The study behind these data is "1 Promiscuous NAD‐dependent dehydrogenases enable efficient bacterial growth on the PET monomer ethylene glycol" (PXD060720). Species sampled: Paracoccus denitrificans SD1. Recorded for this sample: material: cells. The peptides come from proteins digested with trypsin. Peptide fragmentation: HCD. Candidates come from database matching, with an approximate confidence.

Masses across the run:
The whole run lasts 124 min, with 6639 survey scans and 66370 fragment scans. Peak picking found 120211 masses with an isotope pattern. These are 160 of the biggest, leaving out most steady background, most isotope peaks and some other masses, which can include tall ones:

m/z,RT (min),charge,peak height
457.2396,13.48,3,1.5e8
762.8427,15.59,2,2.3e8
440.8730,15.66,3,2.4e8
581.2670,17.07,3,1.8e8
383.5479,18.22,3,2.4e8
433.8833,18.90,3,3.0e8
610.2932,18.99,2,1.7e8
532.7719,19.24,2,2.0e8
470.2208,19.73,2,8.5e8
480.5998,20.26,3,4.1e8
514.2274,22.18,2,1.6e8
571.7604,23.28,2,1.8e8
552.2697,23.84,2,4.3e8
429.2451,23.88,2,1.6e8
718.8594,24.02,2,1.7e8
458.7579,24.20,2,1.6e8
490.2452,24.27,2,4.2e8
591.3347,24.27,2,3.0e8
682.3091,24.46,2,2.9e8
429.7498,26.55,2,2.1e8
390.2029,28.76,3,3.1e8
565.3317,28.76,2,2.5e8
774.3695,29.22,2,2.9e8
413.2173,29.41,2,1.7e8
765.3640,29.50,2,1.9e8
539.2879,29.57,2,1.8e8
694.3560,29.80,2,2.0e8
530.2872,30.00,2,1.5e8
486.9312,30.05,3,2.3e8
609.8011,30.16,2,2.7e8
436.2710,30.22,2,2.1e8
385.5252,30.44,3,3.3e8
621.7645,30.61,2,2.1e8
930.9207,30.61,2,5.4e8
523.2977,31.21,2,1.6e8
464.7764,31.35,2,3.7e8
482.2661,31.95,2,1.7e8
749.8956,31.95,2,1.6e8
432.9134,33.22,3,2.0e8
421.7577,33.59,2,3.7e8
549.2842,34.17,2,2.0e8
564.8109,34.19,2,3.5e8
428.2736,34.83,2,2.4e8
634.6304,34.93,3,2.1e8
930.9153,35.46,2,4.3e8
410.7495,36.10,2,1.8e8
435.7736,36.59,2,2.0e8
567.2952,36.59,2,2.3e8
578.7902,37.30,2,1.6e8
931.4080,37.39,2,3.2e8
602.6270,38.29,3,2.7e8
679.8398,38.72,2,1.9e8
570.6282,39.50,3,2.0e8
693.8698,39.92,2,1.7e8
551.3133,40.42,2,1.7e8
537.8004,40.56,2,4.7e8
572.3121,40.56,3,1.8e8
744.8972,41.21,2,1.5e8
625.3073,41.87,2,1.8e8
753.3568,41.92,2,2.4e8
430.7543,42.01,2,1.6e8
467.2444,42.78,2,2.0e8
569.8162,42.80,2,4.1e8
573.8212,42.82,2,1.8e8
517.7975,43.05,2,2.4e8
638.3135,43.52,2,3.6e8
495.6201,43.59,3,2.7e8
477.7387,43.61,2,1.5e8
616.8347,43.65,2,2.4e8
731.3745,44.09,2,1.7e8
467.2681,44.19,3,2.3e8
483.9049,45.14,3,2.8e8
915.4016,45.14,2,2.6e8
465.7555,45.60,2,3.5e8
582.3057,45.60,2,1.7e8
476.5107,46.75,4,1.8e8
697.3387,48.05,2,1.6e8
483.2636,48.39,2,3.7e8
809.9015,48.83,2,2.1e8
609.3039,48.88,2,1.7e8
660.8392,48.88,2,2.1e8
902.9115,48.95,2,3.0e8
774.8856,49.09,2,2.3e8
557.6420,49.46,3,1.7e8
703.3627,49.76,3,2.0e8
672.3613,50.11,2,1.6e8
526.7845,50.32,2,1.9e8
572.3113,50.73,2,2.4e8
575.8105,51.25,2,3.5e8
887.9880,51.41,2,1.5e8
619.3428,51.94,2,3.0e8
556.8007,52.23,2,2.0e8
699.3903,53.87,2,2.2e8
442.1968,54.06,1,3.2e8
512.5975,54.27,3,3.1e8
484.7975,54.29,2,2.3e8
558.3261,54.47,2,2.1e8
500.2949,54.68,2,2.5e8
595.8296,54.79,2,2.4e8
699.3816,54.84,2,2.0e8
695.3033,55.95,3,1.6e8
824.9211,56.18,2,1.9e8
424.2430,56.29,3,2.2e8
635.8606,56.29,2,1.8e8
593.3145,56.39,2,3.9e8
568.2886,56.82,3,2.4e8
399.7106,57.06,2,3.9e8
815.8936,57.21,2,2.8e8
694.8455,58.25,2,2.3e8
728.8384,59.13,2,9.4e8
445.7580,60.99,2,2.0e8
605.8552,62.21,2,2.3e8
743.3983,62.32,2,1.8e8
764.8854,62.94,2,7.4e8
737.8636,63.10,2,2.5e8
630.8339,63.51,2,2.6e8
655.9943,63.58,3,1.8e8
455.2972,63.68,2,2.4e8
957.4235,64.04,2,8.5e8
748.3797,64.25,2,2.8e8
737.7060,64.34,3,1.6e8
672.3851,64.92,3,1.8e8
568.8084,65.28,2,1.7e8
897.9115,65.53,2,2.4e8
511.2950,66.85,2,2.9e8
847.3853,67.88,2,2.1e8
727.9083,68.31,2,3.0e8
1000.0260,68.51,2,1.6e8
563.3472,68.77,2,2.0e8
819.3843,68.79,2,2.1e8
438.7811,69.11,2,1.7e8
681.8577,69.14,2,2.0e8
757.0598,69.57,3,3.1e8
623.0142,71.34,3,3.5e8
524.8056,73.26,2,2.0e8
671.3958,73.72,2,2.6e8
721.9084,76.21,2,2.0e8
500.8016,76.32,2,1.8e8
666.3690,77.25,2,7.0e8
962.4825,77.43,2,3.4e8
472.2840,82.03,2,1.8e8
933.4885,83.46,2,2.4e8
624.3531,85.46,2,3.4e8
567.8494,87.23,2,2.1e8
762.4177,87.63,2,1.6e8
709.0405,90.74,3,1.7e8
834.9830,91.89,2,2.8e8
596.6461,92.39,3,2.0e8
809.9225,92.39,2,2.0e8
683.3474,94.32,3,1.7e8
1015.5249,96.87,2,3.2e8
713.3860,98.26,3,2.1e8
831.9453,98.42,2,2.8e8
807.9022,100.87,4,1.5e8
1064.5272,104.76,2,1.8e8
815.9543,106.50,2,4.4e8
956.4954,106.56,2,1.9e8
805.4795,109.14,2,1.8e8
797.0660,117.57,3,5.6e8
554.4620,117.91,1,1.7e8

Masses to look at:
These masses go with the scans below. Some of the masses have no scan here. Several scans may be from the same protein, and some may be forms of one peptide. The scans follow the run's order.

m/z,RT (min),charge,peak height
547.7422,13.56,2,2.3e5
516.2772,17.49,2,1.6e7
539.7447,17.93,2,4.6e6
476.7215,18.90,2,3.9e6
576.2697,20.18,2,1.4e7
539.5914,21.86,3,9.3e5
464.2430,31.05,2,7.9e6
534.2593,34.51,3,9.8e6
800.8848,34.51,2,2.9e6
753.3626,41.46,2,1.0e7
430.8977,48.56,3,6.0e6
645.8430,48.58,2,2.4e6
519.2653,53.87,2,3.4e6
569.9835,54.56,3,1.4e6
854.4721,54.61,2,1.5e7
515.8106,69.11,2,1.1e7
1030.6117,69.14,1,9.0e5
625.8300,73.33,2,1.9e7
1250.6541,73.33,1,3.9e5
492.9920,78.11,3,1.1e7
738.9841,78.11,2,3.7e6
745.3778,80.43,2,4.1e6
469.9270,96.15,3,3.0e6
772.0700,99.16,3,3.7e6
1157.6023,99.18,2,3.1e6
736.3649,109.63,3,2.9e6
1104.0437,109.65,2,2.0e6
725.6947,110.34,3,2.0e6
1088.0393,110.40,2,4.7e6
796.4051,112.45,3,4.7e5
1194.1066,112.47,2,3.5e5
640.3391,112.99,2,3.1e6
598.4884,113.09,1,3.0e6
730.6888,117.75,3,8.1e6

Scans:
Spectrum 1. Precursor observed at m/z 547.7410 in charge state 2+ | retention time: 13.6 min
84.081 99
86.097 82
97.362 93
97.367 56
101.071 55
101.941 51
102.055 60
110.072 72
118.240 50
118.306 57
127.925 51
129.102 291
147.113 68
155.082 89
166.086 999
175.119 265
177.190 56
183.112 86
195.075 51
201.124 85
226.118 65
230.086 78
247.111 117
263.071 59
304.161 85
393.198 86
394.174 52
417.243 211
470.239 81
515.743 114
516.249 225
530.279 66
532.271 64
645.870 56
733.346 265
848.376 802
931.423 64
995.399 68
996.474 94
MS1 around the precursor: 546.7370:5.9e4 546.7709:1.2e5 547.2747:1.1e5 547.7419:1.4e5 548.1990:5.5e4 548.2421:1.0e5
Suggested sequence: VM(+15.99)DSNDIER (0.99)
From: Large ribosomal subunit assembly factor BipA (bipA, A1B997)
Peak identities: y7 = 848.376, y6 = 733.346, y1 = 175.119, y3 = 417.243, b2 = 247.111, p-CH4SO++ = 515.743, b2-CH4SO = 183.112, y2 = 304.161, Imm-L/I = 86.097, y8 = 995.399, y4 = 532.271, Imm-E = 102.055

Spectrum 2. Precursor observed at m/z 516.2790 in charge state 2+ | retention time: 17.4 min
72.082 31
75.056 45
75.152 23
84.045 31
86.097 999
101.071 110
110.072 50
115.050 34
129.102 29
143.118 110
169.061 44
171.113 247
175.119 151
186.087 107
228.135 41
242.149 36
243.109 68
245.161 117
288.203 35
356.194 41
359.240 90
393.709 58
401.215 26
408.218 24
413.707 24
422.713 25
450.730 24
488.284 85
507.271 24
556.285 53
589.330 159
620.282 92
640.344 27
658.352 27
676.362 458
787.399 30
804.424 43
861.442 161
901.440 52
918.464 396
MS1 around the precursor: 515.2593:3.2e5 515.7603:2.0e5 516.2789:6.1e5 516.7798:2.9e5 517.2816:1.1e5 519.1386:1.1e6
Suggested sequence: LGGQSTEAIR (0.99)
From: Lytic murein transglycosylase (Pden_2510, A1B503)
Peak identities: Imm-L/I = 86.097, y6 = 676.362, y9 = 918.464, b2 = 171.113, y8 = 861.442, y5 = 589.330, y1 = 175.119, a2 = 143.118, Imm-Q = 101.071, int. GQ = 186.087, y3 = 359.240, y4 = 488.284, int. GGQ = 243.109, y7-H2O++ = 393.709, y9-NH3 = 901.440, y7 = 804.424, b3 = 228.135, b4 = 356.194, y2 = 288.203, int. GG = 115.050, Imm-E-H2O = 84.045, y7-NH3 = 787.399, y6-H2O = 658.352, y8-NH3++ = 422.713, p-H2O++ = 507.271, y9-H2O++ = 450.730

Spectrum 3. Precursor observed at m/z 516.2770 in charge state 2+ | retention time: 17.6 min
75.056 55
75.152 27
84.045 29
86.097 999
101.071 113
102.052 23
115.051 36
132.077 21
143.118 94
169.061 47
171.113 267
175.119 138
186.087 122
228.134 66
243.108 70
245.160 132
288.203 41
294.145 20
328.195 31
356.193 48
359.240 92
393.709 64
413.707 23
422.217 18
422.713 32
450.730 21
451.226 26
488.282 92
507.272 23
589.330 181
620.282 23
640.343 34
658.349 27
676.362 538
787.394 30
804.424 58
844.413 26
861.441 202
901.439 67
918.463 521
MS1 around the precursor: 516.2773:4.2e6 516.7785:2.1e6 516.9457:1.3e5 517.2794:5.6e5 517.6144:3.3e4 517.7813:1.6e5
Same precursor as scan 2 and at about the same time. Shared peaks include scan 2's y2, y3, y4, y5, y6, y7, y8 and y9.
Suggested sequence: LGGQSTEAIR (0.99)
From: Lytic murein transglycosylase (Pden_2510, A1B503)
Peak identities: Imm-L/I = 86.097, y6 = 676.362, y9 = 918.463, b2 = 171.113, y8 = 861.441, y5 = 589.330, y1 = 175.119, int. GQ = 186.087, Imm-Q = 101.071, a2 = 143.118, y3 = 359.240, y4 = 488.282, int. GGQ = 243.108, y9-NH3 = 901.439, b3 = 228.134, y7-H2O++ = 393.709, y7 = 804.424, b4 = 356.193, y2 = 288.203, int. GG = 115.051, y8-NH3++ = 422.713, a4 = 328.195, y7-NH3 = 787.394, Imm-E-H2O = 84.045, y6-H2O = 658.349, y9-NH3++ = 451.226, y8-NH3 = 844.413, p-H2O++ = 507.272, y9-H2O++ = 450.730, y8-H2O++ = 422.217

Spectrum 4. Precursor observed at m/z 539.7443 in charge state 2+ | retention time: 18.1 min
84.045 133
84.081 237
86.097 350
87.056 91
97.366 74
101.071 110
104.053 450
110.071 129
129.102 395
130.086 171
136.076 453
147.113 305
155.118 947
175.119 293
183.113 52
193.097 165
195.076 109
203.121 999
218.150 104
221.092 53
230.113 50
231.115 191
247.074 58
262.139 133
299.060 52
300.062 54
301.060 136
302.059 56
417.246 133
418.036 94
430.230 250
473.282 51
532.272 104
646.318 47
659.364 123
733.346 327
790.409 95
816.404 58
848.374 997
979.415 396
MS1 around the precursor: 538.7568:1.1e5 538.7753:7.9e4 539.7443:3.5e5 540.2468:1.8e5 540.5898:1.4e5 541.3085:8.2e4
Against scan 1, the neutral mass is about 15.99 Da lighter. Shared peaks include scan 1's y1, y3, y4, y6 and y7. Shifted by that mass: scan 1's b2 to 231.115, y8 to 979.415.
Suggested sequence: VMDSNDIER (0.99)
From: Large ribosomal subunit assembly factor BipA (bipA, A1B997)
Peak identities: a2 = 203.121, y7 = 848.374, Imm-M = 104.053, y8 = 979.415, Imm-L/I = 86.097, y6 = 733.346, y1 = 175.119, b2 = 231.115, Imm-E-H2O = 84.045, y3 = 417.246, y4 = 532.272, Imm-N = 87.056, int. MD = 247.074, y5 = 646.318

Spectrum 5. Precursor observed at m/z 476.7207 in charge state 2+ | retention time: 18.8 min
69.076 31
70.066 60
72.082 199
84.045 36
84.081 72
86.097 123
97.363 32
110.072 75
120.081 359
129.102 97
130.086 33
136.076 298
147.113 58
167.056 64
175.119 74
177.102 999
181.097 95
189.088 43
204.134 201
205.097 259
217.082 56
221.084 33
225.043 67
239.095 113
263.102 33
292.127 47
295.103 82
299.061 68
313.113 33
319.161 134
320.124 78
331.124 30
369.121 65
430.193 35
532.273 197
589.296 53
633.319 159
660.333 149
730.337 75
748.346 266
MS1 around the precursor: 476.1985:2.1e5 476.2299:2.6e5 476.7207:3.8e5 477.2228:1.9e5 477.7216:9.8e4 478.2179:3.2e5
Suggested sequence: GFDTGGVDGK (0.99)
From: Lytic murein transglycosylase (Pden_2510, A1B503)
Peak identities: a2 = 177.102, Imm-F = 120.081, y8 = 748.346, b2 = 205.097, y2 = 204.134, Imm-V = 72.082, y6 = 532.273, y7 = 633.319, y3 = 319.161, y1-H2O = 129.102, b3 = 320.124, y8-H2O = 730.337, Imm-K-NH3 = 84.081, y1 = 147.113, int. DT = 217.082, a3 = 292.127, int. DT-CO = 189.088, int. FD = 263.102, y1-NH3 = 130.086, int. DTGG = 331.124

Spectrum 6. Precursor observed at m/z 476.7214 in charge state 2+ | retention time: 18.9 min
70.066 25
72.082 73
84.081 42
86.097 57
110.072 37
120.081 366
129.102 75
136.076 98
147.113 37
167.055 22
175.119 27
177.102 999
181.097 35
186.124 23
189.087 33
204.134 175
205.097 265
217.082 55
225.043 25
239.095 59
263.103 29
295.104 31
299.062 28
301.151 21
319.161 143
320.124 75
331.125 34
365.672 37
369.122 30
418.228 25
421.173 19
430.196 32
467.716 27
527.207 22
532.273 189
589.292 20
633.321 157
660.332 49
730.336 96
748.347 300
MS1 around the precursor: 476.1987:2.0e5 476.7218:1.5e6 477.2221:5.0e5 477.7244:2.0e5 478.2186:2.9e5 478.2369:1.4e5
The same precursor as scan 5 and at about the same time. Shared peaks include scan 5's b2, b3, y1, y2, y3, y6, y7 and y8.
Suggested sequence: GFDTGGVDGK (0.99)
From: Lytic murein transglycosylase (Pden_2510, A1B503)
Peak identities: a2 = 177.102, Imm-F = 120.081, y8 = 748.347, b2 = 205.097, y6 = 532.273, y2 = 204.134, y7 = 633.321, y3 = 319.161, y8-H2O = 730.336, b3 = 320.124, y1-H2O = 129.102, Imm-V = 72.082, int. DT = 217.082, Imm-K-NH3 = 84.081, y8-H2O++ = 365.672, y1 = 147.113, int. DTGG = 331.125, int. DT-CO = 189.087, int. FD = 263.103, p-H2O++ = 467.716, y4 = 418.228, y2-H2O = 186.124, y3-H2O = 301.151, b4 = 421.173

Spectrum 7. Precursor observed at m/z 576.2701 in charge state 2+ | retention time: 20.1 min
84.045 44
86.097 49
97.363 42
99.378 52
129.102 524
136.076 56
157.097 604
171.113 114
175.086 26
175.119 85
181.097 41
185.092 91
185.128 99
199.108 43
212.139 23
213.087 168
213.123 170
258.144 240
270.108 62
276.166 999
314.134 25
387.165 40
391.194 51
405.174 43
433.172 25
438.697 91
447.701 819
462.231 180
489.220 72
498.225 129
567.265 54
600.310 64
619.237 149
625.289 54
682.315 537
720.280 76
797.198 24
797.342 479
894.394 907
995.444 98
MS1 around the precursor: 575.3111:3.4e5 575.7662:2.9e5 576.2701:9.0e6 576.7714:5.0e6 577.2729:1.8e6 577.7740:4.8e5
Suggested sequence: GVTPDGYADTR (0.99)
From: Lytic murein transglycosylase (Pden_2510, A1B503)
Peak identities: y2 = 276.166, y8 = 894.394, y8++ = 447.701, b2 = 157.097, y6 = 682.315, a2 = 129.102, y7 = 797.342, b3 = 258.144, y4 = 462.231, int. PD = 213.087, int. PDGYAD = 619.237, y9++ = 498.225, int. TP-CO = 171.113, y9 = 995.444, int. PD-CO = 185.092, y8-H2O++ = 438.697, y1 = 175.119, y9-H2O++ = 489.220, int. PDG = 270.108, Imm-Y = 136.076, p-H2O++ = 567.265, y5 = 625.289, y3 = 391.194, int. TP = 199.108, int. TP-H2O = 181.097, int. PDGY = 433.172, int. TPD = 314.134

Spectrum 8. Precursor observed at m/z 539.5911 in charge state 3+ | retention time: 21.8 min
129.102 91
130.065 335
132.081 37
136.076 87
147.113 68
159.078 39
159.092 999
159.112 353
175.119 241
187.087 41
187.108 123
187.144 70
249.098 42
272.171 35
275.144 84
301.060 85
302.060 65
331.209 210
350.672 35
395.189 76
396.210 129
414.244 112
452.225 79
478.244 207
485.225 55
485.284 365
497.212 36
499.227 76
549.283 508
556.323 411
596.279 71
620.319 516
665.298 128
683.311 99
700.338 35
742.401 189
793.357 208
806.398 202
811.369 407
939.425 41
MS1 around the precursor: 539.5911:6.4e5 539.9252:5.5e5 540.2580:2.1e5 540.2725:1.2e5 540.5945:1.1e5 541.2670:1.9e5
Suggested sequence: SVQHSGSQWAAM(+15.99)GVR (0.99)
From: Lytic murein transglycosylase (Pden_2510, A1B503)
Peak identities: Imm-W = 159.092, y6 = 620.319, y5 = 549.283, y6-CH4SO = 556.323, b8 = 811.369, y5-CH4SO = 485.284, a2 = 159.112, y1 = 175.119, y3 = 331.209, b8-H2O = 793.357, y4 = 478.244, y7 = 806.398, y7-CH4SO = 742.401, b7-H2O = 665.298, b2 = 187.108, y4-CH4SO = 414.244, b7 = 683.311, y5++ = 275.144, b4 = 452.225, y7-NH3++ = 395.189, b9++ = 499.227, b6 = 596.279

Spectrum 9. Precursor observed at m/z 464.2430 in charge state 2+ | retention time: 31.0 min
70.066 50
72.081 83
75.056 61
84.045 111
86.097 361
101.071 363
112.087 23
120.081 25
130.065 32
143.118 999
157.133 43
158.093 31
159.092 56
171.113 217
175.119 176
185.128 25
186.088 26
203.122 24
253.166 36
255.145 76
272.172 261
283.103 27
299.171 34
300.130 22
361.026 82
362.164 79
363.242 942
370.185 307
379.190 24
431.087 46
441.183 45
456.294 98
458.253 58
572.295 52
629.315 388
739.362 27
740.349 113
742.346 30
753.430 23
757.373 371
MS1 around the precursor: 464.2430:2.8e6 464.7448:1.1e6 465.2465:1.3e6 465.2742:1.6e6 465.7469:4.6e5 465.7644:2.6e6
Suggested sequence: GIQGNWPR (0.99)
From: Lytic murein transglycosylase (Pden_2510, A1B503)
Peak identities: a2 = 143.118, y5 = 629.315, y6 = 757.373, Imm-Q = 101.071, Imm-L/I = 86.097, y2 = 272.172, b2 = 171.113, y1 = 175.119, y6-NH3 = 740.349, Imm-Q-NH3 = 84.045, y2-NH3 = 255.145, y3 = 458.253, Imm-W = 159.092, y4 = 572.295, Imm-P = 70.066, b3 = 299.171, y1-NH3 = 158.093, int. QG = 186.088, y6++ = 379.190, Imm-R-NH3 = 112.087, int. QGN = 300.130

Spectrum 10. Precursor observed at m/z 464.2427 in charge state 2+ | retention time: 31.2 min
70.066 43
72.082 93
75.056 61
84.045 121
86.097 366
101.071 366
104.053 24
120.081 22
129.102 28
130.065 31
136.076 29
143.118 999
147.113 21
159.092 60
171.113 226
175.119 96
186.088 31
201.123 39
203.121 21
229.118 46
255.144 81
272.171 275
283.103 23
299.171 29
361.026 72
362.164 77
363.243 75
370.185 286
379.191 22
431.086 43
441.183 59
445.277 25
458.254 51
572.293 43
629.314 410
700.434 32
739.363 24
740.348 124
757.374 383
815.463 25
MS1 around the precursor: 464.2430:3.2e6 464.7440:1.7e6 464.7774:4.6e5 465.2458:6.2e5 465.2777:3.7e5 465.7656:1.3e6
The same precursor as scan 9 and at about the same time. Shared peaks include that scan's b3, y1, y2, y3, y4, y5, y6 and y6++.
Suggested sequence: GIQGNWPR (0.99)
From: Lytic murein transglycosylase (Pden_2510, A1B503)
Peak identities: a2 = 143.118, y5 = 629.314, y6 = 757.374, Imm-L/I = 86.097, Imm-Q = 101.071, y2 = 272.171, b2 = 171.113, y6-NH3 = 740.348, Imm-Q-NH3 = 84.045, y1 = 175.119, y2-NH3 = 255.144, Imm-W = 159.092, y3 = 458.254, Imm-P = 70.066, y4 = 572.293, int. QG = 186.088, b3 = 299.171, y6++ = 379.191

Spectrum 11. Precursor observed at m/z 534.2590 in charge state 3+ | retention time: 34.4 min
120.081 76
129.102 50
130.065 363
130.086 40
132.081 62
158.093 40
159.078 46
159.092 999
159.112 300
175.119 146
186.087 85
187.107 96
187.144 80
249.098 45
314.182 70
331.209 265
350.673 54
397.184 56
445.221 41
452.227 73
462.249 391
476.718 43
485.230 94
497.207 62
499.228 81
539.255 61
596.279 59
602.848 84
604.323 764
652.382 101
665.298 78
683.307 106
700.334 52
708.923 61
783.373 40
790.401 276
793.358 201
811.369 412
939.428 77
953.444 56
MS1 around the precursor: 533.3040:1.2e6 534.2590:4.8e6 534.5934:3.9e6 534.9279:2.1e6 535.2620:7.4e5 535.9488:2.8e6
Against scan 8, the neutral mass is about 16.00 Da lighter. Recurring here: that scan's b2, b4, b6, b7, b8, b9++, y1 and y3. Shifted by that mass: that scan's y4 to 462.249, y6 to 604.323, y7 to 790.401.
Suggested sequence: SVQHSGSQWAAMGVR (0.99)
From: Lytic murein transglycosylase (Pden_2510, A1B503)
Peak identities: Imm-W = 159.092, y6 = 604.323, b8 = 811.369, y4 = 462.249, a2 = 159.112, y7 = 790.401, y3 = 331.209, b8-H2O = 793.358, y1 = 175.119, b7 = 683.307, b2 = 187.107, b9++ = 499.228, b7-H2O = 665.298, b4 = 452.227, y3-NH3 = 314.182, b5 = 539.255, b6 = 596.279, b8-H2O++ = 397.184, y4-NH3 = 445.221, y1-NH3 = 158.093, a8 = 783.373

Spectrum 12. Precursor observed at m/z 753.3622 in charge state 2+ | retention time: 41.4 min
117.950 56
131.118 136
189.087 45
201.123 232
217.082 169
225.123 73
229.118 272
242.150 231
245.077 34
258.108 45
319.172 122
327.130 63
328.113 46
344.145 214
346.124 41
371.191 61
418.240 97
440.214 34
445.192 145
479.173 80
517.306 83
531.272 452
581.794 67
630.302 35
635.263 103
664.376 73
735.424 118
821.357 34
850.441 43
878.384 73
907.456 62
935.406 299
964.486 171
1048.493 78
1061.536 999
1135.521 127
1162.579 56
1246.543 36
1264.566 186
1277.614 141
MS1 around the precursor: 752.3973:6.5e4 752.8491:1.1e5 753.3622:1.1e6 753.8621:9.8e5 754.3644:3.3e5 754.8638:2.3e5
Suggested sequence: VEDTPGGDAFVVSGR (0.99)
From: Large ribosomal subunit assembly factor BipA (bipA, A1B997)
Peak identities: y11 = 1061.536, y11++ = 531.272, b2 = 229.118, a2 = 201.123, b3 = 344.145, y10 = 964.486, int. DT = 217.082, b4 = 445.192, y13 = 1277.614, y3 = 319.172, y4 = 418.240, y5 = 517.306, y6 = 664.376, y12++ = 581.794, int. PGGD = 327.130, y9 = 907.456, y12 = 1162.579, int. EDT-H2O = 328.113, int. DT-CO = 189.087, y8 = 850.441, int. EDT = 346.124, y13-H2O++ = 630.302, int. ED = 245.077

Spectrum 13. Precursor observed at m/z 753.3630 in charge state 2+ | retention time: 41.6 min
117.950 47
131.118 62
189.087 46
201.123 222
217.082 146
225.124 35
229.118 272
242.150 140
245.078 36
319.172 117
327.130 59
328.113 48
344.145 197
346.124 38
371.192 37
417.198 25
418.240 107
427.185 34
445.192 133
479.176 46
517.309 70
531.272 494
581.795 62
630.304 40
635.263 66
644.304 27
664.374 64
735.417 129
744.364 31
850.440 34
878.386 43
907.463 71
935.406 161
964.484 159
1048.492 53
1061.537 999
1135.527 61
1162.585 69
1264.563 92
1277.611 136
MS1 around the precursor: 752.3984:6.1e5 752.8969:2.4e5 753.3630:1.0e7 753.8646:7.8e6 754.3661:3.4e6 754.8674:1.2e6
Same precursor as scan 12 and at about the same time. The peaks in common include that scan's y8, y9, y10, y11, y11++, y12, y12++ and y13.
Suggested sequence: VEDTPGGDAFVVSGR (0.99)
From: Large ribosomal subunit assembly factor BipA (bipA, A1B997)
Peak identities: y11 = 1061.537, y11++ = 531.272, b2 = 229.118, a2 = 201.123, b3 = 344.145, y10 = 964.484, int. DT = 217.082, y13 = 1277.611, b4 = 445.192, y7 = 735.417, y3 = 319.172, y4 = 418.240, y9 = 907.463, y5 = 517.309, y12 = 1162.585, y6 = 664.374, y12++ = 581.795, int. PGGD = 327.130, int. EDT-H2O = 328.113, int. DT-CO = 189.087, y13-H2O++ = 630.304, int. EDT = 346.124, int. ED = 245.078, y8 = 850.440, b4-H2O = 427.185, p-H2O++ = 744.364, a4 = 417.198

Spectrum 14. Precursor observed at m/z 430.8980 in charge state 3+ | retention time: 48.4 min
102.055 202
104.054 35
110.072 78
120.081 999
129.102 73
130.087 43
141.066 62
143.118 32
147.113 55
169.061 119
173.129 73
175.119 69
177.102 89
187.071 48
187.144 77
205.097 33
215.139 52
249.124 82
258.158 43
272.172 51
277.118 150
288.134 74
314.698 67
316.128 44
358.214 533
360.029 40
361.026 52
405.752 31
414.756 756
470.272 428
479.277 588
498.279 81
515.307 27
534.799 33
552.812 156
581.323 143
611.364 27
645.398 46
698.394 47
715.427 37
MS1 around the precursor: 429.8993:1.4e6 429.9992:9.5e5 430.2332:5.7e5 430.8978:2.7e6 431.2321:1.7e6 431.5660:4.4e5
Suggested sequence: EGFELSISRPR (0.99)
From: Large ribosomal subunit assembly factor BipA (bipA, A1B997)
Peak identities: Imm-F = 120.081, y7++ = 414.756, y8++ = 479.277, y6++ = 358.214, y8-H2O++ = 470.272, a1 = 102.055, y9++ = 552.812, int. FE = 277.118, y10++ = 581.323, b2-H2O = 169.061, int. GF-CO = 177.102, int. FE-CO = 249.124, y4-NH3 = 498.279, y1 = 175.119, y5++ = 314.698, y2 = 272.172, b2 = 187.071, y6-NH3 = 698.394, b3-H2O = 316.128, y4++ = 258.158, y6 = 715.427, int. GF = 205.097, y7-H2O++ = 405.752, y4 = 515.307, y5-NH3 = 611.364

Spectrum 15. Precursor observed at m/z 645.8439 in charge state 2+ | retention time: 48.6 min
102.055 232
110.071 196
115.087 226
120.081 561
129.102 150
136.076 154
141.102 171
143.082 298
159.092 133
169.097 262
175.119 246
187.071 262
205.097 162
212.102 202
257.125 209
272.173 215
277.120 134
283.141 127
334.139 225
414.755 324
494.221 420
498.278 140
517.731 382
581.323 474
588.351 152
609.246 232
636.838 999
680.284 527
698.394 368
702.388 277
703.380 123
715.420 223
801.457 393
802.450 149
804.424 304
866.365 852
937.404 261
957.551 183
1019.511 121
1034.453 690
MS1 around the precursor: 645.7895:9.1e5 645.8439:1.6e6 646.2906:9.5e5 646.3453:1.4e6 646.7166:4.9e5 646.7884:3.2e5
The same neutral mass as scan 14, in a different charge state and at about the same time. Recurring here: that scan's b2, y1, y2, y6, y7++ and y10++.
Suggested sequence: EGFELSISRPR (0.99)
From: Large ribosomal subunit assembly factor BipA (bipA, A1B997)
Peak identities: p-H2O++ = 636.838, Imm-F = 120.081, y10++ = 581.323, y6-NH3 = 698.394, y7++ = 414.755, b2 = 187.071, y1 = 175.119, a1 = 102.055, b3 = 334.139, y6 = 715.420, y2 = 272.173, y8 = 957.551, y4-NH3 = 498.278, b9 = 1019.511

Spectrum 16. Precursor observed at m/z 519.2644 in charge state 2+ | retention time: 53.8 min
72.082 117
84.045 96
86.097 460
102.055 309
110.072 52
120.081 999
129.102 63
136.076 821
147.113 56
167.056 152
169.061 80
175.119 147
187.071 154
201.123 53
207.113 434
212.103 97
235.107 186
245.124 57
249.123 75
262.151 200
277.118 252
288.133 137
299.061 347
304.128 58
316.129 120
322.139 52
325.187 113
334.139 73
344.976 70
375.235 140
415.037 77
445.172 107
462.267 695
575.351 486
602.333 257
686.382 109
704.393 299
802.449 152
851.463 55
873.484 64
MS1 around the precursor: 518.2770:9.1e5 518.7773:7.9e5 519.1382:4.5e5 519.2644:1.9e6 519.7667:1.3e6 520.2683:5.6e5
Relative to scan 14, the neutral mass is about 253.16 Da lighter. Shared peaks include that scan's b2 and y1. Shifted by that mass: that scan's y4 to 262.151 (y2 here), y6 to 462.267 (y4 here).
Suggested sequence: EGFELSISR (0.99)
From: Large ribosomal subunit assembly factor BipA (bipA, A1B997)
Peak identities: Imm-F = 120.081, y4 = 462.267, y5 = 575.351, Imm-L/I = 86.097, a1 = 102.055, y6 = 704.393, int. FE = 277.118, y2 = 262.151, b2 = 187.071, y1 = 175.119, y3 = 375.235, b3-H2O = 316.129, y6-H2O = 686.382, b4-H2O = 445.172, Imm-E-H2O = 84.045, b2-H2O = 169.061, int. FE-CO = 249.123, b3 = 334.139, y2-NH3 = 245.124, y7 = 851.463, int. LS = 201.123

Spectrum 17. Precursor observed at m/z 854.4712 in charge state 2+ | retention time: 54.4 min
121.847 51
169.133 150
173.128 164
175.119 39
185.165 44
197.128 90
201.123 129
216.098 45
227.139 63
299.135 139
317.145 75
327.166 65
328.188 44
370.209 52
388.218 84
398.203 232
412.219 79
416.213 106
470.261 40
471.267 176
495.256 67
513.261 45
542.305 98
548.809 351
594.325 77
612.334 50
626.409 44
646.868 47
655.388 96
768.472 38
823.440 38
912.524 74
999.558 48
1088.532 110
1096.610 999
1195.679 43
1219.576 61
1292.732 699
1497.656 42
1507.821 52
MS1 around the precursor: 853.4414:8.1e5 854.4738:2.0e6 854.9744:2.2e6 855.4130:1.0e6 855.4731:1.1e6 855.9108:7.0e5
Suggested sequence: TVSGAPVPSGSILAPAGAR (0.99)
From: Lytic murein transglycosylase (Pden_2510, A1B503)
Peak identities: y12 = 1096.610, y14 = 1292.732, y12++ = 548.809, b5-H2O = 398.203, y5 = 471.267, a2 = 173.128, int. PV-CO = 169.133, b2 = 201.123, b5 = 416.213, y6 = 542.305, y7 = 655.388, int. PV = 197.128, a5 = 388.218, b7-H2O = 594.325, y10 = 912.524, b6-H2O = 495.256, b4-H2O = 327.166, y17 = 1507.821, b7 = 612.334, y11 = 999.558, y14++ = 646.868, b6 = 513.261, int. SGA = 216.098, y13 = 1195.679, y1 = 175.119, y8 = 768.472
Apparently also in the isolation window: VIDYMGDDAAITQAAR, charge 2, m/z 855.41; its peaks: b3 = 328.188, y11 = 1088.532, y12 = 1219.576, y14 = 1497.656

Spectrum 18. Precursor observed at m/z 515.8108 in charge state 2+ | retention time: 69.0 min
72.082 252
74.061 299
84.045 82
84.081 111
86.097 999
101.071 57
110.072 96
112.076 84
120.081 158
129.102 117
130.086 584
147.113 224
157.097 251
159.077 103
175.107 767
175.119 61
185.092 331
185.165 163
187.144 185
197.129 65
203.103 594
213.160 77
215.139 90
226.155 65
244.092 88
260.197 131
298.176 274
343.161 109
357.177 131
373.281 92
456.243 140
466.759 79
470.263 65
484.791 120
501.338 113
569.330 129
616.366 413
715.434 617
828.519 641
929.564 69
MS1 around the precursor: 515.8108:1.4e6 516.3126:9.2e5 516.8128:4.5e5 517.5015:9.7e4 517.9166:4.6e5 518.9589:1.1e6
Suggested sequence: TTLVDQLLK (0.99)
From: Large ribosomal subunit assembly factor BipA (bipA, A1B997)
Peak identities: Imm-L/I = 86.097, a2 = 175.107, y7 = 828.519, y6 = 715.434, b2 = 203.103, y1-NH3 = 130.086, y5 = 616.366, b2-H2O = 185.092, a1 = 74.061, b3-H2O = 298.176, Imm-V = 72.082, y1 = 147.113, int. TL-CO = 187.144, int. LV-CO = 185.165, int. LVDQ = 456.243, int. DQL = 357.177, y2 = 260.197, y1-H2O = 129.102, y4 = 501.338, Imm-K-NH3 = 84.081, int. VDQ = 343.161, y3 = 373.281, int. TL = 215.139, int. DQ = 244.092, Imm-Q-NH3 = 84.045, int. LV = 213.160, y8 = 929.564, int. DQLL = 470.263, int. TL-H2O = 197.129, Imm-Q = 101.071

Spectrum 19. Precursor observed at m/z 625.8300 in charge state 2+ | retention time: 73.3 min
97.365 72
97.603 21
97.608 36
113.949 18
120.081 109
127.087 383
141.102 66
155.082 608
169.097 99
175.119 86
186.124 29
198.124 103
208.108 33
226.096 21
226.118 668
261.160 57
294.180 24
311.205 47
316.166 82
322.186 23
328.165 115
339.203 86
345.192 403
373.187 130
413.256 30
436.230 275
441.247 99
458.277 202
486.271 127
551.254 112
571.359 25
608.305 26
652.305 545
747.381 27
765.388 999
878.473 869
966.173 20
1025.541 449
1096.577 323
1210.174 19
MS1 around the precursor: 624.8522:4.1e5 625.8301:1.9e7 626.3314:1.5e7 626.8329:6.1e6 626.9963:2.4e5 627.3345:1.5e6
Suggested sequence: GPAFLITDNFR (0.99)
From: Lytic murein transglycosylase (Pden_2510, A1B503)
Peak identities: y6 = 765.388, y7 = 878.473, b3 = 226.118, b2 = 155.082, y5 = 652.305, y8 = 1025.541, a4 = 345.192, a2 = 127.087, y9 = 1096.577, y3 = 436.230, a5 = 458.277, b4 = 373.187, b5 = 486.271, y4 = 551.254, Imm-F = 120.081, a3 = 198.124, int. PA = 169.097, y1 = 175.119, int. PAF = 316.166, int. PA-CO = 141.102, int. FL = 261.160, b3-H2O = 208.108, y6-H2O = 747.381, y2 = 322.186

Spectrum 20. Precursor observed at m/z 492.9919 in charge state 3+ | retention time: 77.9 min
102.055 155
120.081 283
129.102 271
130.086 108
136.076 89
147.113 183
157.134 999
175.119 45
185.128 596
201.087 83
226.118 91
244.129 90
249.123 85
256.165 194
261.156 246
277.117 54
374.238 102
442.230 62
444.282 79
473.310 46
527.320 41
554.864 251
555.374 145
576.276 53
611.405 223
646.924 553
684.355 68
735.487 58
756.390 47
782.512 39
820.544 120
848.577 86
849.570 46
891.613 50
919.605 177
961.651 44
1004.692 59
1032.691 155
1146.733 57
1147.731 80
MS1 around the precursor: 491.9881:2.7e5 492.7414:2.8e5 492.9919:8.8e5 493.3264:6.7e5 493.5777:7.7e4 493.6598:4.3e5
Suggested sequence: ALALGLRPIVVLNK (0.99)
From: Large ribosomal subunit assembly factor BipA (bipA, A1B997)
Peak identities: a2 = 157.134, b2 = 185.128, y12++ = 646.924, y1-H2O = 129.102, y10++ = 554.864, y2 = 261.156, y11++ = 611.405, b3 = 256.165, y1 = 147.113, y1-NH3 = 130.086, y3 = 374.238, y2-NH3 = 244.129, y4 = 473.310, y7 = 782.512

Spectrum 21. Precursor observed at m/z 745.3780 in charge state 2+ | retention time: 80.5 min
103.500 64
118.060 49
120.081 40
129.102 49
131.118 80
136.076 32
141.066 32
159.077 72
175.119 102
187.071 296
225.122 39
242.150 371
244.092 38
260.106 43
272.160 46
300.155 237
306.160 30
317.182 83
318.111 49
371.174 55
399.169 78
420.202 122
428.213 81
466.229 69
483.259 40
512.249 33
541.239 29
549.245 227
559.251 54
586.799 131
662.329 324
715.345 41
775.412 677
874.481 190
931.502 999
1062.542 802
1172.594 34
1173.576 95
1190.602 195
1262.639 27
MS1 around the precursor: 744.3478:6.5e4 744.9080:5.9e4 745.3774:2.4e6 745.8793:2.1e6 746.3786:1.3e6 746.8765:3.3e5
Suggested sequence: GELQMGVLIENMR (0.99)
From: Large ribosomal subunit assembly factor BipA (bipA, A1B997)
Peak identities: y8 = 931.502, y9 = 1062.542, y6 = 775.412, int. LQ = 242.150, y5 = 662.329, b2 = 187.071, b3 = 300.155, y4 = 549.245, y10 = 1190.602, y7 = 874.481, y10-H2O++ = 586.799, y3 = 420.202, y1 = 175.119, y10-NH3 = 1173.576, b4 = 428.213, a2 = 159.077, b5 = 559.251, a3 = 272.160, int. QM = 260.106, b7 = 715.345, int. EN = 244.092, y10-H2O = 1172.594, y2 = 306.160, b5-H2O = 541.239

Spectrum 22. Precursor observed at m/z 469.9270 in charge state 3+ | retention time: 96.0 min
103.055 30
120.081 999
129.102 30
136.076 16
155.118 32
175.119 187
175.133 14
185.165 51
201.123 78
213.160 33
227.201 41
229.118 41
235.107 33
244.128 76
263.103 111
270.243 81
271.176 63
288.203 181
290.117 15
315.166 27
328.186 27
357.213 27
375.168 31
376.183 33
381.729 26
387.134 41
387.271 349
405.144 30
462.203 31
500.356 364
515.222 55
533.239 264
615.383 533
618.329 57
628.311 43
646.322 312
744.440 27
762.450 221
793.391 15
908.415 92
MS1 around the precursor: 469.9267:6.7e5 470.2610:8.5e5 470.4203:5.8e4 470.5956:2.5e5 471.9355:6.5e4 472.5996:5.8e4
Suggested sequence: KDMSALFDLVLR (0.99)
From: Large ribosomal subunit assembly factor BipA (bipA, A1B997)
Peak identities: Imm-F = 120.081, y5 = 615.383, y4 = 500.356, y3 = 387.271, b6 = 646.322, b5 = 533.239, y6 = 762.450, y1 = 175.119, y2 = 288.203, int. FD = 263.103, b8 = 908.415, int. DL-CO = 201.123, b2 = 244.128, y2-NH3 = 271.176, a6 = 618.329, b5-H2O = 515.222, int. LV-CO = 185.165, b6-H2O = 628.311, int. DL = 229.118, int. LV = 213.160, int. LFD = 376.183, int. FD-CO = 235.107, b3 = 375.168, b4 = 462.203, int. DMSA = 405.144, int. DLV = 328.186, y6-H2O = 744.440, y6++ = 381.729, int. MSA = 290.117, b7 = 793.391

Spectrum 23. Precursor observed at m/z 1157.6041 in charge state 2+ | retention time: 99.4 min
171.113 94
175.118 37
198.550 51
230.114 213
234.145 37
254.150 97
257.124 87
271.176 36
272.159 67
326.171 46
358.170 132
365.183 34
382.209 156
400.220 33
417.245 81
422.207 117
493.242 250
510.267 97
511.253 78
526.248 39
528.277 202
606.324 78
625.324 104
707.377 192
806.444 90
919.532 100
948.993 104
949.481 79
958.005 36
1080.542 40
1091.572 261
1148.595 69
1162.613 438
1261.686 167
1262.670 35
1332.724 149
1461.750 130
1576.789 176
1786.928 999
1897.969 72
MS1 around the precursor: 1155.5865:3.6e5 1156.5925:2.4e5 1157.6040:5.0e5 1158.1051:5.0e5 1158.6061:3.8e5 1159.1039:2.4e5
Suggested sequence: GLTQQPIDEAVAGDIVTIAGMSK (0.99)
From: Large ribosomal subunit assembly factor BipA (bipA, A1B997)
Peak identities: y18 = 1786.928, y12 = 1162.613, y11 = 1091.572, y5 = 493.242, int. TQ = 230.114, b5 = 528.277, y7 = 707.377, y16 = 1576.789, y13 = 1261.686, b4-H2O = 382.209, y14 = 1332.724, int. TQQ = 358.170, y15 = 1461.750, y4 = 422.207, b6 = 625.324, y19-H2O++ = 948.993, y9 = 919.532, b5-H2O = 510.267, b3-H2O = 254.150, b2 = 171.113, y8 = 806.444, int. QQ = 257.124, y19-NH3++ = 949.481, b5-NH3 = 511.253, y6 = 606.324, y19-NH3 = 1897.969, p-H2O++ = 1148.595, b3 = 272.159, int. PID = 326.171, int. PIDEA = 526.248, y2 = 234.145, y19++ = 958.005, y3 = 365.183, b4 = 400.220

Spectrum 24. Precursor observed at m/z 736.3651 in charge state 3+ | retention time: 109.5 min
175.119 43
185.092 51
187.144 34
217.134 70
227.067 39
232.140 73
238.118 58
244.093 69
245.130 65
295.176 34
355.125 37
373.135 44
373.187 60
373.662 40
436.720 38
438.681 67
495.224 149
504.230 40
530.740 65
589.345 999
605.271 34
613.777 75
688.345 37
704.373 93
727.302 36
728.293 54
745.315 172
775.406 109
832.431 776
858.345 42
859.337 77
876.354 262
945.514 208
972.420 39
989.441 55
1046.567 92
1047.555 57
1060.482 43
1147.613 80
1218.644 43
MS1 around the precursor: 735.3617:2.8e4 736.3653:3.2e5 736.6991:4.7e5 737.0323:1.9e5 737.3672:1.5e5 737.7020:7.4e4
Suggested sequence: QDEPFQMLATTLGADPFIGR (0.99)
From: Large ribosomal subunit assembly factor BipA (bipA, A1B997)
Peak identities: y5 = 589.345, y8 = 832.431, b7 = 876.354, y9 = 945.514, b6 = 745.315, y7 = 775.406, y6 = 704.373, y10 = 1046.567, y11 = 1147.613, b7-NH3 = 859.337, y2 = 232.140, int. PF-CO = 217.134, b2 = 244.093, int. PF = 245.130, int. PFQ = 373.187, b8 = 989.441, b6-NH3 = 728.293, b3 = 373.135, y12 = 1218.644, b9 = 1060.482, y1 = 175.119, b7-H2O = 858.345, int. PFQM = 504.230, b8-NH3 = 972.420, b2-NH3 = 227.067, int. PFQMLA = 688.345, b3-H2O = 355.125, b6-H2O = 727.302, y5++ = 295.176

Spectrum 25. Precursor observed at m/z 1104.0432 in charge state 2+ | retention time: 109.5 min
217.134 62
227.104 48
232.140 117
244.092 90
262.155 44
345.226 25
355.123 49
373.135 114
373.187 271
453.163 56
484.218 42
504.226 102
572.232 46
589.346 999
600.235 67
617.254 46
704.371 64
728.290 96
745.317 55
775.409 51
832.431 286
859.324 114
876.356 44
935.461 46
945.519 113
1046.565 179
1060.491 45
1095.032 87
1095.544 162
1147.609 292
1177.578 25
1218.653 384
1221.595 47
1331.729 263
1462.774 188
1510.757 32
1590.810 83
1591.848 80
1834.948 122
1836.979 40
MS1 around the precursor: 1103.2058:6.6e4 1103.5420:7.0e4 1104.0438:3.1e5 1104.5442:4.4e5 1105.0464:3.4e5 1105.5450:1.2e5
The same neutral mass as scan 24, in a different charge state and at about the same time. Recurring here: that scan's y5, y6, y7, y8, y9, y10, y11 and y12.
Suggested sequence: QDEPFQMLATTLGADPFIGR (0.99)
From: Large ribosomal subunit assembly factor BipA (bipA, A1B997)
Peak identities: y5 = 589.346, y12 = 1218.653, y11 = 1147.609, y8 = 832.431, int. PFQ = 373.187, y13 = 1331.729, y14 = 1462.774, y10 = 1046.565, y17 = 1834.948, y2 = 232.140, b3 = 373.135, b7-NH3 = 859.324, y9 = 945.519, int. PFQM = 504.226, b6-NH3 = 728.290, b2 = 244.092, p-H2O++ = 1095.032, b5-NH3 = 600.235, y6 = 704.371, b4-NH3 = 453.163, b6 = 745.317, y7 = 775.409, b3-H2O = 355.123, int. EP = 227.104, b5 = 617.254, b7 = 876.356, y3 = 345.226

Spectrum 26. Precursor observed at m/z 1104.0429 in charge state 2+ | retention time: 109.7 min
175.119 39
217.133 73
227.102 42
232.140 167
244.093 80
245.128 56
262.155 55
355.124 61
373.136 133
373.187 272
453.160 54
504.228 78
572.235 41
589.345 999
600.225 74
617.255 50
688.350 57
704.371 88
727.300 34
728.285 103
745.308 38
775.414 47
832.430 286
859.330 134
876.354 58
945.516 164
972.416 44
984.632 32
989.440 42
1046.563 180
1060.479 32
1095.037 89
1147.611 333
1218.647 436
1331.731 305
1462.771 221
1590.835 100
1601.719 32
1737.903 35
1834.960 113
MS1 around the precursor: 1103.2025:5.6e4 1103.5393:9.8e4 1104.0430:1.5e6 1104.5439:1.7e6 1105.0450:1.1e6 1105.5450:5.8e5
Same precursor as scan 25 and at about the same time. Shared peaks include scan 25's y8, y9, y10, y11, y12, y13, y14 and y17.
Suggested sequence: QDEPFQMLATTLGADPFIGR (0.99)
From: Large ribosomal subunit assembly factor BipA (bipA, A1B997)
Peak identities: y5 = 589.345, y12 = 1218.647, y11 = 1147.611, y13 = 1331.731, y8 = 832.430, int. PFQ = 373.187, y14 = 1462.771, y10 = 1046.563, y2 = 232.140, y9 = 945.516, b7-NH3 = 859.330, b3 = 373.136, y17 = 1834.960, b6-NH3 = 728.285, y15 = 1590.835, p-H2O++ = 1095.037, y6 = 704.371, b2 = 244.093, int. PFQM = 504.228, b5-NH3 = 600.225, int. PF-CO = 217.133, b3-H2O = 355.124, b7 = 876.354, int. PFQMLA = 688.350, int. PF = 245.128, b4-NH3 = 453.160, b5 = 617.255, y7 = 775.414, b8-NH3 = 972.416, b8 = 989.440, int. EP = 227.102, y1 = 175.119, b6 = 745.308, y16 = 1737.903, b6-H2O = 727.300, b15-NH3 = 1601.719, b9 = 1060.479

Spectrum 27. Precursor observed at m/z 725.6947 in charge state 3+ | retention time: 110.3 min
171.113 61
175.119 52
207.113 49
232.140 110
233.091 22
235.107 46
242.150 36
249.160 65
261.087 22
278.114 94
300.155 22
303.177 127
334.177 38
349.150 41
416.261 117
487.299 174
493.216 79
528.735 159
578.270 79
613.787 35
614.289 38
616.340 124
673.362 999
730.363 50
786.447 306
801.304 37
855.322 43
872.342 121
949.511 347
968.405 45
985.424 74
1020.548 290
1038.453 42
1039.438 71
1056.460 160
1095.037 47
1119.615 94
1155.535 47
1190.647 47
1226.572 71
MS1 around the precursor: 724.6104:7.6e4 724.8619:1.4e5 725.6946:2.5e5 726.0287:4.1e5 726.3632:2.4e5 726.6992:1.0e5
Suggested sequence: YNASDSYALAVAYLGEAIAGR (0.99)
From: Lytic murein transglycosylase (Pden_2510, A1B503)
Peak identities: y7 = 673.362, y9 = 949.511, y8 = 786.447, y10 = 1020.548, y5 = 487.299, b10 = 1056.460, y3 = 303.177, y6 = 616.340, b8 = 872.342, y4 = 416.261, y2 = 232.140, y11 = 1119.615, b2 = 278.114, b9 = 985.424, b10-NH3 = 1039.438, b12 = 1226.572, int. AV = 171.113, y1 = 175.119, int. YA-CO = 207.113, b11 = 1155.535, y12 = 1190.647, int. YA = 235.107, b9-NH3 = 968.405, b8-NH3 = 855.322, b10-H2O = 1038.453, b3 = 349.150, int. VAY = 334.177, b7 = 801.304, int. AVA = 242.150, int. LGE = 300.155, b2-NH3 = 261.087

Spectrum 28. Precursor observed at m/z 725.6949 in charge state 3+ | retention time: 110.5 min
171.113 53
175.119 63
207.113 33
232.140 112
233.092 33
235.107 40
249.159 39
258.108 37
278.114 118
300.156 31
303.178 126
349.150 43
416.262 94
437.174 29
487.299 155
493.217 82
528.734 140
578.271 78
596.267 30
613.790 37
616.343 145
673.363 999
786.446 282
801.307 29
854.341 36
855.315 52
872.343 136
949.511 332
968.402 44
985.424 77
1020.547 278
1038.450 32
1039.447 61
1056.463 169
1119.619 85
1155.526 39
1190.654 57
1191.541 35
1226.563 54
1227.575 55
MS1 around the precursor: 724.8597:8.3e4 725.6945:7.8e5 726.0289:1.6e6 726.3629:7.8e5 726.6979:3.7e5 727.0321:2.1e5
The same precursor as scan 27 and at about the same time. Shared peaks include that scan's y5, y6, y7, y8, y9, y10, y11 and y12.
Suggested sequence: YNASDSYALAVAYLGEAIAGR (0.99)
From: Lytic murein transglycosylase (Pden_2510, A1B503)
Peak identities: y7 = 673.363, y9 = 949.511, y8 = 786.446, y10 = 1020.547, b10 = 1056.463, y5 = 487.299, y6 = 616.343, b8 = 872.343, y3 = 303.178, b2 = 278.114, y2 = 232.140, y4 = 416.262, y11 = 1119.619, b9 = 985.424, y1 = 175.119, b10-NH3 = 1039.447, y12 = 1190.654, b12 iso1 = 1227.575, b12 = 1226.563, int. AV = 171.113, b8-NH3 = 855.315, b9-NH3 = 968.402, b3 = 349.150, int. YA = 235.107, b11 = 1155.526, int. GEA = 258.108, int. YA-CO = 207.113, b10-H2O = 1038.450, int. LGE = 300.156, b7 = 801.307

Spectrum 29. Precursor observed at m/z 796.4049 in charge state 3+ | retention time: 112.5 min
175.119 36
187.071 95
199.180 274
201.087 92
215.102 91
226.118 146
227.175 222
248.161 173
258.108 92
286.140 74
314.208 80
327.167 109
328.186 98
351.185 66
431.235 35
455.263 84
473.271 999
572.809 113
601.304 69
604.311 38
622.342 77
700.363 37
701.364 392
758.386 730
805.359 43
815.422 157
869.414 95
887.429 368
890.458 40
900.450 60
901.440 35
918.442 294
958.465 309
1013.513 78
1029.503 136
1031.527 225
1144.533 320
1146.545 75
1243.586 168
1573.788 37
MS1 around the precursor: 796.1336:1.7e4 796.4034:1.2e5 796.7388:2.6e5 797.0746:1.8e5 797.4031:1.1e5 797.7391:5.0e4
Suggested sequence: ILSMVDGVCLLVDAAEGPMPQTK (0.90)
From: Large ribosomal subunit assembly factor BipA (bipA, A1B997)
Peak identities: y4 = 473.271, y7 = 758.386, y6 = 701.364, y8 = 887.429, y11 = 1144.533, y9 = 958.465, b9 = 918.442, a2 = 199.180, b10 = 1031.527, b2 = 227.175, y2 = 248.161, int. PQ = 226.118, y10 = 1029.503, int. PQT = 327.167, int. LVD = 328.186, int. DA = 187.071, y8-H2O = 869.414, int. AE = 201.087, int. DAA = 258.108, int. VD = 215.102, y4-H2O = 455.263, b3 = 314.208, b10-H2O = 1013.513, int. VDA = 286.140, y6++ = 351.185, y5 = 604.311, int. LSMV = 431.235

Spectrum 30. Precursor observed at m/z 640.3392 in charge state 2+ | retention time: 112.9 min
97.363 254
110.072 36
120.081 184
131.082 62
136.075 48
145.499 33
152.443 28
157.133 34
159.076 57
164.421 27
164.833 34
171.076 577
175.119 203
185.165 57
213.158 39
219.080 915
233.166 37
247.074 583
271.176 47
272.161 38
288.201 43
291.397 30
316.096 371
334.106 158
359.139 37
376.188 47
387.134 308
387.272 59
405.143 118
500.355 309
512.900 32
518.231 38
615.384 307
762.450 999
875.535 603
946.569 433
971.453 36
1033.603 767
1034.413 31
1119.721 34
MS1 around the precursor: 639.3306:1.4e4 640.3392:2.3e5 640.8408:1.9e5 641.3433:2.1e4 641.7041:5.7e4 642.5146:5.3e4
Relative to scan 22, this peptide measures about 128.10 Da lighter. The peaks in common include scan 22's y1, y2, y3, y4, y5 and y6. Shifted by that mass: that scan's b3 to 247.074 (b2 here), b4 to 334.106 (b3 here), b5 to 405.143 (b4 here), b6 to 518.231 (b5 here).
Suggested sequence: DMSALFDLVLR (0.99)
From: Large ribosomal subunit assembly factor BipA (bipA, A1B997)
Peak identities: y6 = 762.450, a2 = 219.080, y9 = 1033.603, y7 = 875.535, b2 = 247.074, y8 = 946.569, b3-H2O = 316.096, y4 = 500.355, b4-H2O = 387.134, y5 = 615.384, y1 = 175.119, Imm-F = 120.081, b3 = 334.106, b4 = 405.143, int. SA-CO = 131.082, y3 = 387.272, int. SA = 159.076, int. LV-CO = 185.165, int. LFD = 376.188, y2-NH3 = 271.176, y2 = 288.201, int. LV = 213.158, int. SAL = 272.161, b5 = 518.231

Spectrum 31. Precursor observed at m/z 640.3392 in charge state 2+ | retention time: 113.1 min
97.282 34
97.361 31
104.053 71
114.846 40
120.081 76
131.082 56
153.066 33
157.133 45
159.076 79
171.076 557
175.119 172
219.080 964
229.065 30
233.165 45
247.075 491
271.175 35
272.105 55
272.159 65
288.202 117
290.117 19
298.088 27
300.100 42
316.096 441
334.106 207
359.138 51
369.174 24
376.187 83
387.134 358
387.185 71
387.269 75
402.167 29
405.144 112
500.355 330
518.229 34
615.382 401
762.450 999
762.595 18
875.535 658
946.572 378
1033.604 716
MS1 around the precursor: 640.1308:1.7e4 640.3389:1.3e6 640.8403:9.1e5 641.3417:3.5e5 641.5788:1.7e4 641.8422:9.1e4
Same precursor as scan 30 and at about the same time. Recurring here: scan 30's y2, y3, y4, y5, y6, y7, y8 and y9.
Suggested sequence: DMSALFDLVLR (0.99)
From: Large ribosomal subunit assembly factor BipA (bipA, A1B997)
Peak identities: y6 = 762.450, a2 = 219.080, y9 = 1033.604, y7 = 875.535, b2 = 247.075, b3-H2O = 316.096, y5 = 615.382, y8 = 946.572, b4-H2O = 387.134, y4 = 500.355, b3 = 334.106, y1 = 175.119, y2 = 288.202, b4 = 405.144, int. LFD = 376.187, int. SA = 159.076, Imm-F = 120.081, y3 = 387.269, Imm-M = 104.053, int. SAL = 272.159, int. SA-CO = 131.082, int. MSA-H2O = 272.105, y2-NH3 = 271.175, b5 = 518.229, b2-H2O = 229.065, int. MSA = 290.117

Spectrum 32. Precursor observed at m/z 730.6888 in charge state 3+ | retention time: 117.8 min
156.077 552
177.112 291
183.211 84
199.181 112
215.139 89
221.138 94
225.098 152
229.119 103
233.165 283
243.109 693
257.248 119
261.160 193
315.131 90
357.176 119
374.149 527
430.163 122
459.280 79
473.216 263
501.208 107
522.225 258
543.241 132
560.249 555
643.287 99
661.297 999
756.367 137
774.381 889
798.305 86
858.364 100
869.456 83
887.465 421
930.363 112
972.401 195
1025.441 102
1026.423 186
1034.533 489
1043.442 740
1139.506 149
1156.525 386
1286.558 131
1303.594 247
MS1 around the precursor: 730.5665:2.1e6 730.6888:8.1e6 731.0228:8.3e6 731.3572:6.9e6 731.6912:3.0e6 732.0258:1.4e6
Suggested sequence: (-17.03)-QDEPFQMLATTLGADPFIGR (0.60); alternatively anything else (0.40)
From: Large ribosomal subunit assembly factor BipA (bipA, A1B997), if the peptide is right
Peak identities: b9 = 1043.442, b8 = 972.401, b9-NH3 = 1026.423, b9-H2O = 1025.441, y16++ = 869.456

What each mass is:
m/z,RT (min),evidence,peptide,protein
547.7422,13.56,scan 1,VM(+15.99)DSNDIER,bipA
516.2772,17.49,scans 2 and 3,LGGQSTEAIR,Lytic murein transglycosylase (A1B503)
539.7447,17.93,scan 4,VMDSNDIER,bipA
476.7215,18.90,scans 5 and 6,GFDTGGVDGK,Lytic murein transglycosylase (A1B503)
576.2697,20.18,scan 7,GVTPDGYADTR,Lytic murein transglycosylase (A1B503)
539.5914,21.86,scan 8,SVQHSGSQWAAM(+15.99)GVR,Lytic murein transglycosylase (A1B503)
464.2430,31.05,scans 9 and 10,GIQGNWPR,Lytic murein transglycosylase (A1B503)
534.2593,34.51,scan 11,SVQHSGSQWAAMGVR,Lytic murein transglycosylase (A1B503)
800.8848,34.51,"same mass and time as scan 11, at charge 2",SVQHSGSQWAAMGVR,Lytic murein transglycosylase (A1B503)
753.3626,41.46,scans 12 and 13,VEDTPGGDAFVVSGR,bipA
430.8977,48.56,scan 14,EGFELSISRPR,bipA
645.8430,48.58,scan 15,EGFELSISRPR,bipA
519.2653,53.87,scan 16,EGFELSISR,bipA
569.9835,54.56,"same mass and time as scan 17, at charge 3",TVSGAPVPSGSILAPAGAR,Lytic murein transglycosylase (A1B503)
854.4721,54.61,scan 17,TVSGAPVPSGSILAPAGAR,Lytic murein transglycosylase (A1B503)
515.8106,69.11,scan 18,TTLVDQLLK,bipA
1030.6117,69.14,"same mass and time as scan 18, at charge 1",TTLVDQLLK,bipA
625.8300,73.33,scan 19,GPAFLITDNFR,Lytic murein transglycosylase (A1B503)
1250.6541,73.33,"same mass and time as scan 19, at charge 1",GPAFLITDNFR,Lytic murein transglycosylase (A1B503)
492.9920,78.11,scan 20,ALALGLRPIVVLNK,bipA
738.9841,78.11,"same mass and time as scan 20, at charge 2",ALALGLRPIVVLNK,bipA
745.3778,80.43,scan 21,GELQMGVLIENMR,bipA
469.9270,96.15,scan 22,KDMSALFDLVLR,bipA
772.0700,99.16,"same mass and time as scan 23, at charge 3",GLTQQPIDEAVAGDIVTIAGMSK,bipA
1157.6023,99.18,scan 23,GLTQQPIDEAVAGDIVTIAGMSK,bipA
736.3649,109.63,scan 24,QDEPFQMLATTLGADPFIGR,bipA
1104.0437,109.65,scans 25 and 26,QDEPFQMLATTLGADPFIGR,bipA
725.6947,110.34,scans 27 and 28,YNASDSYALAVAYLGEAIAGR,Lytic murein transglycosylase (A1B503)
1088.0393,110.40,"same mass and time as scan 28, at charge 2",YNASDSYALAVAYLGEAIAGR,Lytic murein transglycosylase (A1B503)
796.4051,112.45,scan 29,ILSMVDGVCLLVDAAEGPMPQTK,bipA
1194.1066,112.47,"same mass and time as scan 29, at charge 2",ILSMVDGVCLLVDAAEGPMPQTK,bipA
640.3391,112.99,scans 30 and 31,DMSALFDLVLR,bipA
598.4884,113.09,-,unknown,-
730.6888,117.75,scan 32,(-17.03)-QDEPFQMLATTLGADPFIGR (uncertain),"bipA, if the peptide is right"

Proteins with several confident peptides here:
- Scans 1, 4, 12, 13, 14, 15, 16, 18, 20, 21, 22, 23, 24, 25, 26, 29, 30 and 31: 12 peptides of Large ribosomal subunit assembly factor BipA (bipA, A1B997). These scans cover residues 17-25, 40-48, 86-108, 114-127, 179-190, 201-220, 260-282, 348-375 and 377-387 of its 606 residues. Scan 32 may belong here too.
- Scans 2, 3, 5, 6, 7, 8, 9, 10, 11, 17, 19, 27 and 28: 8 peptides of Lytic murein transglycosylase (Pden_2510, A1B503). These scans cover residues 275-319, 324-344, 346-353, 374-393 and 400-410 of its 417 residues.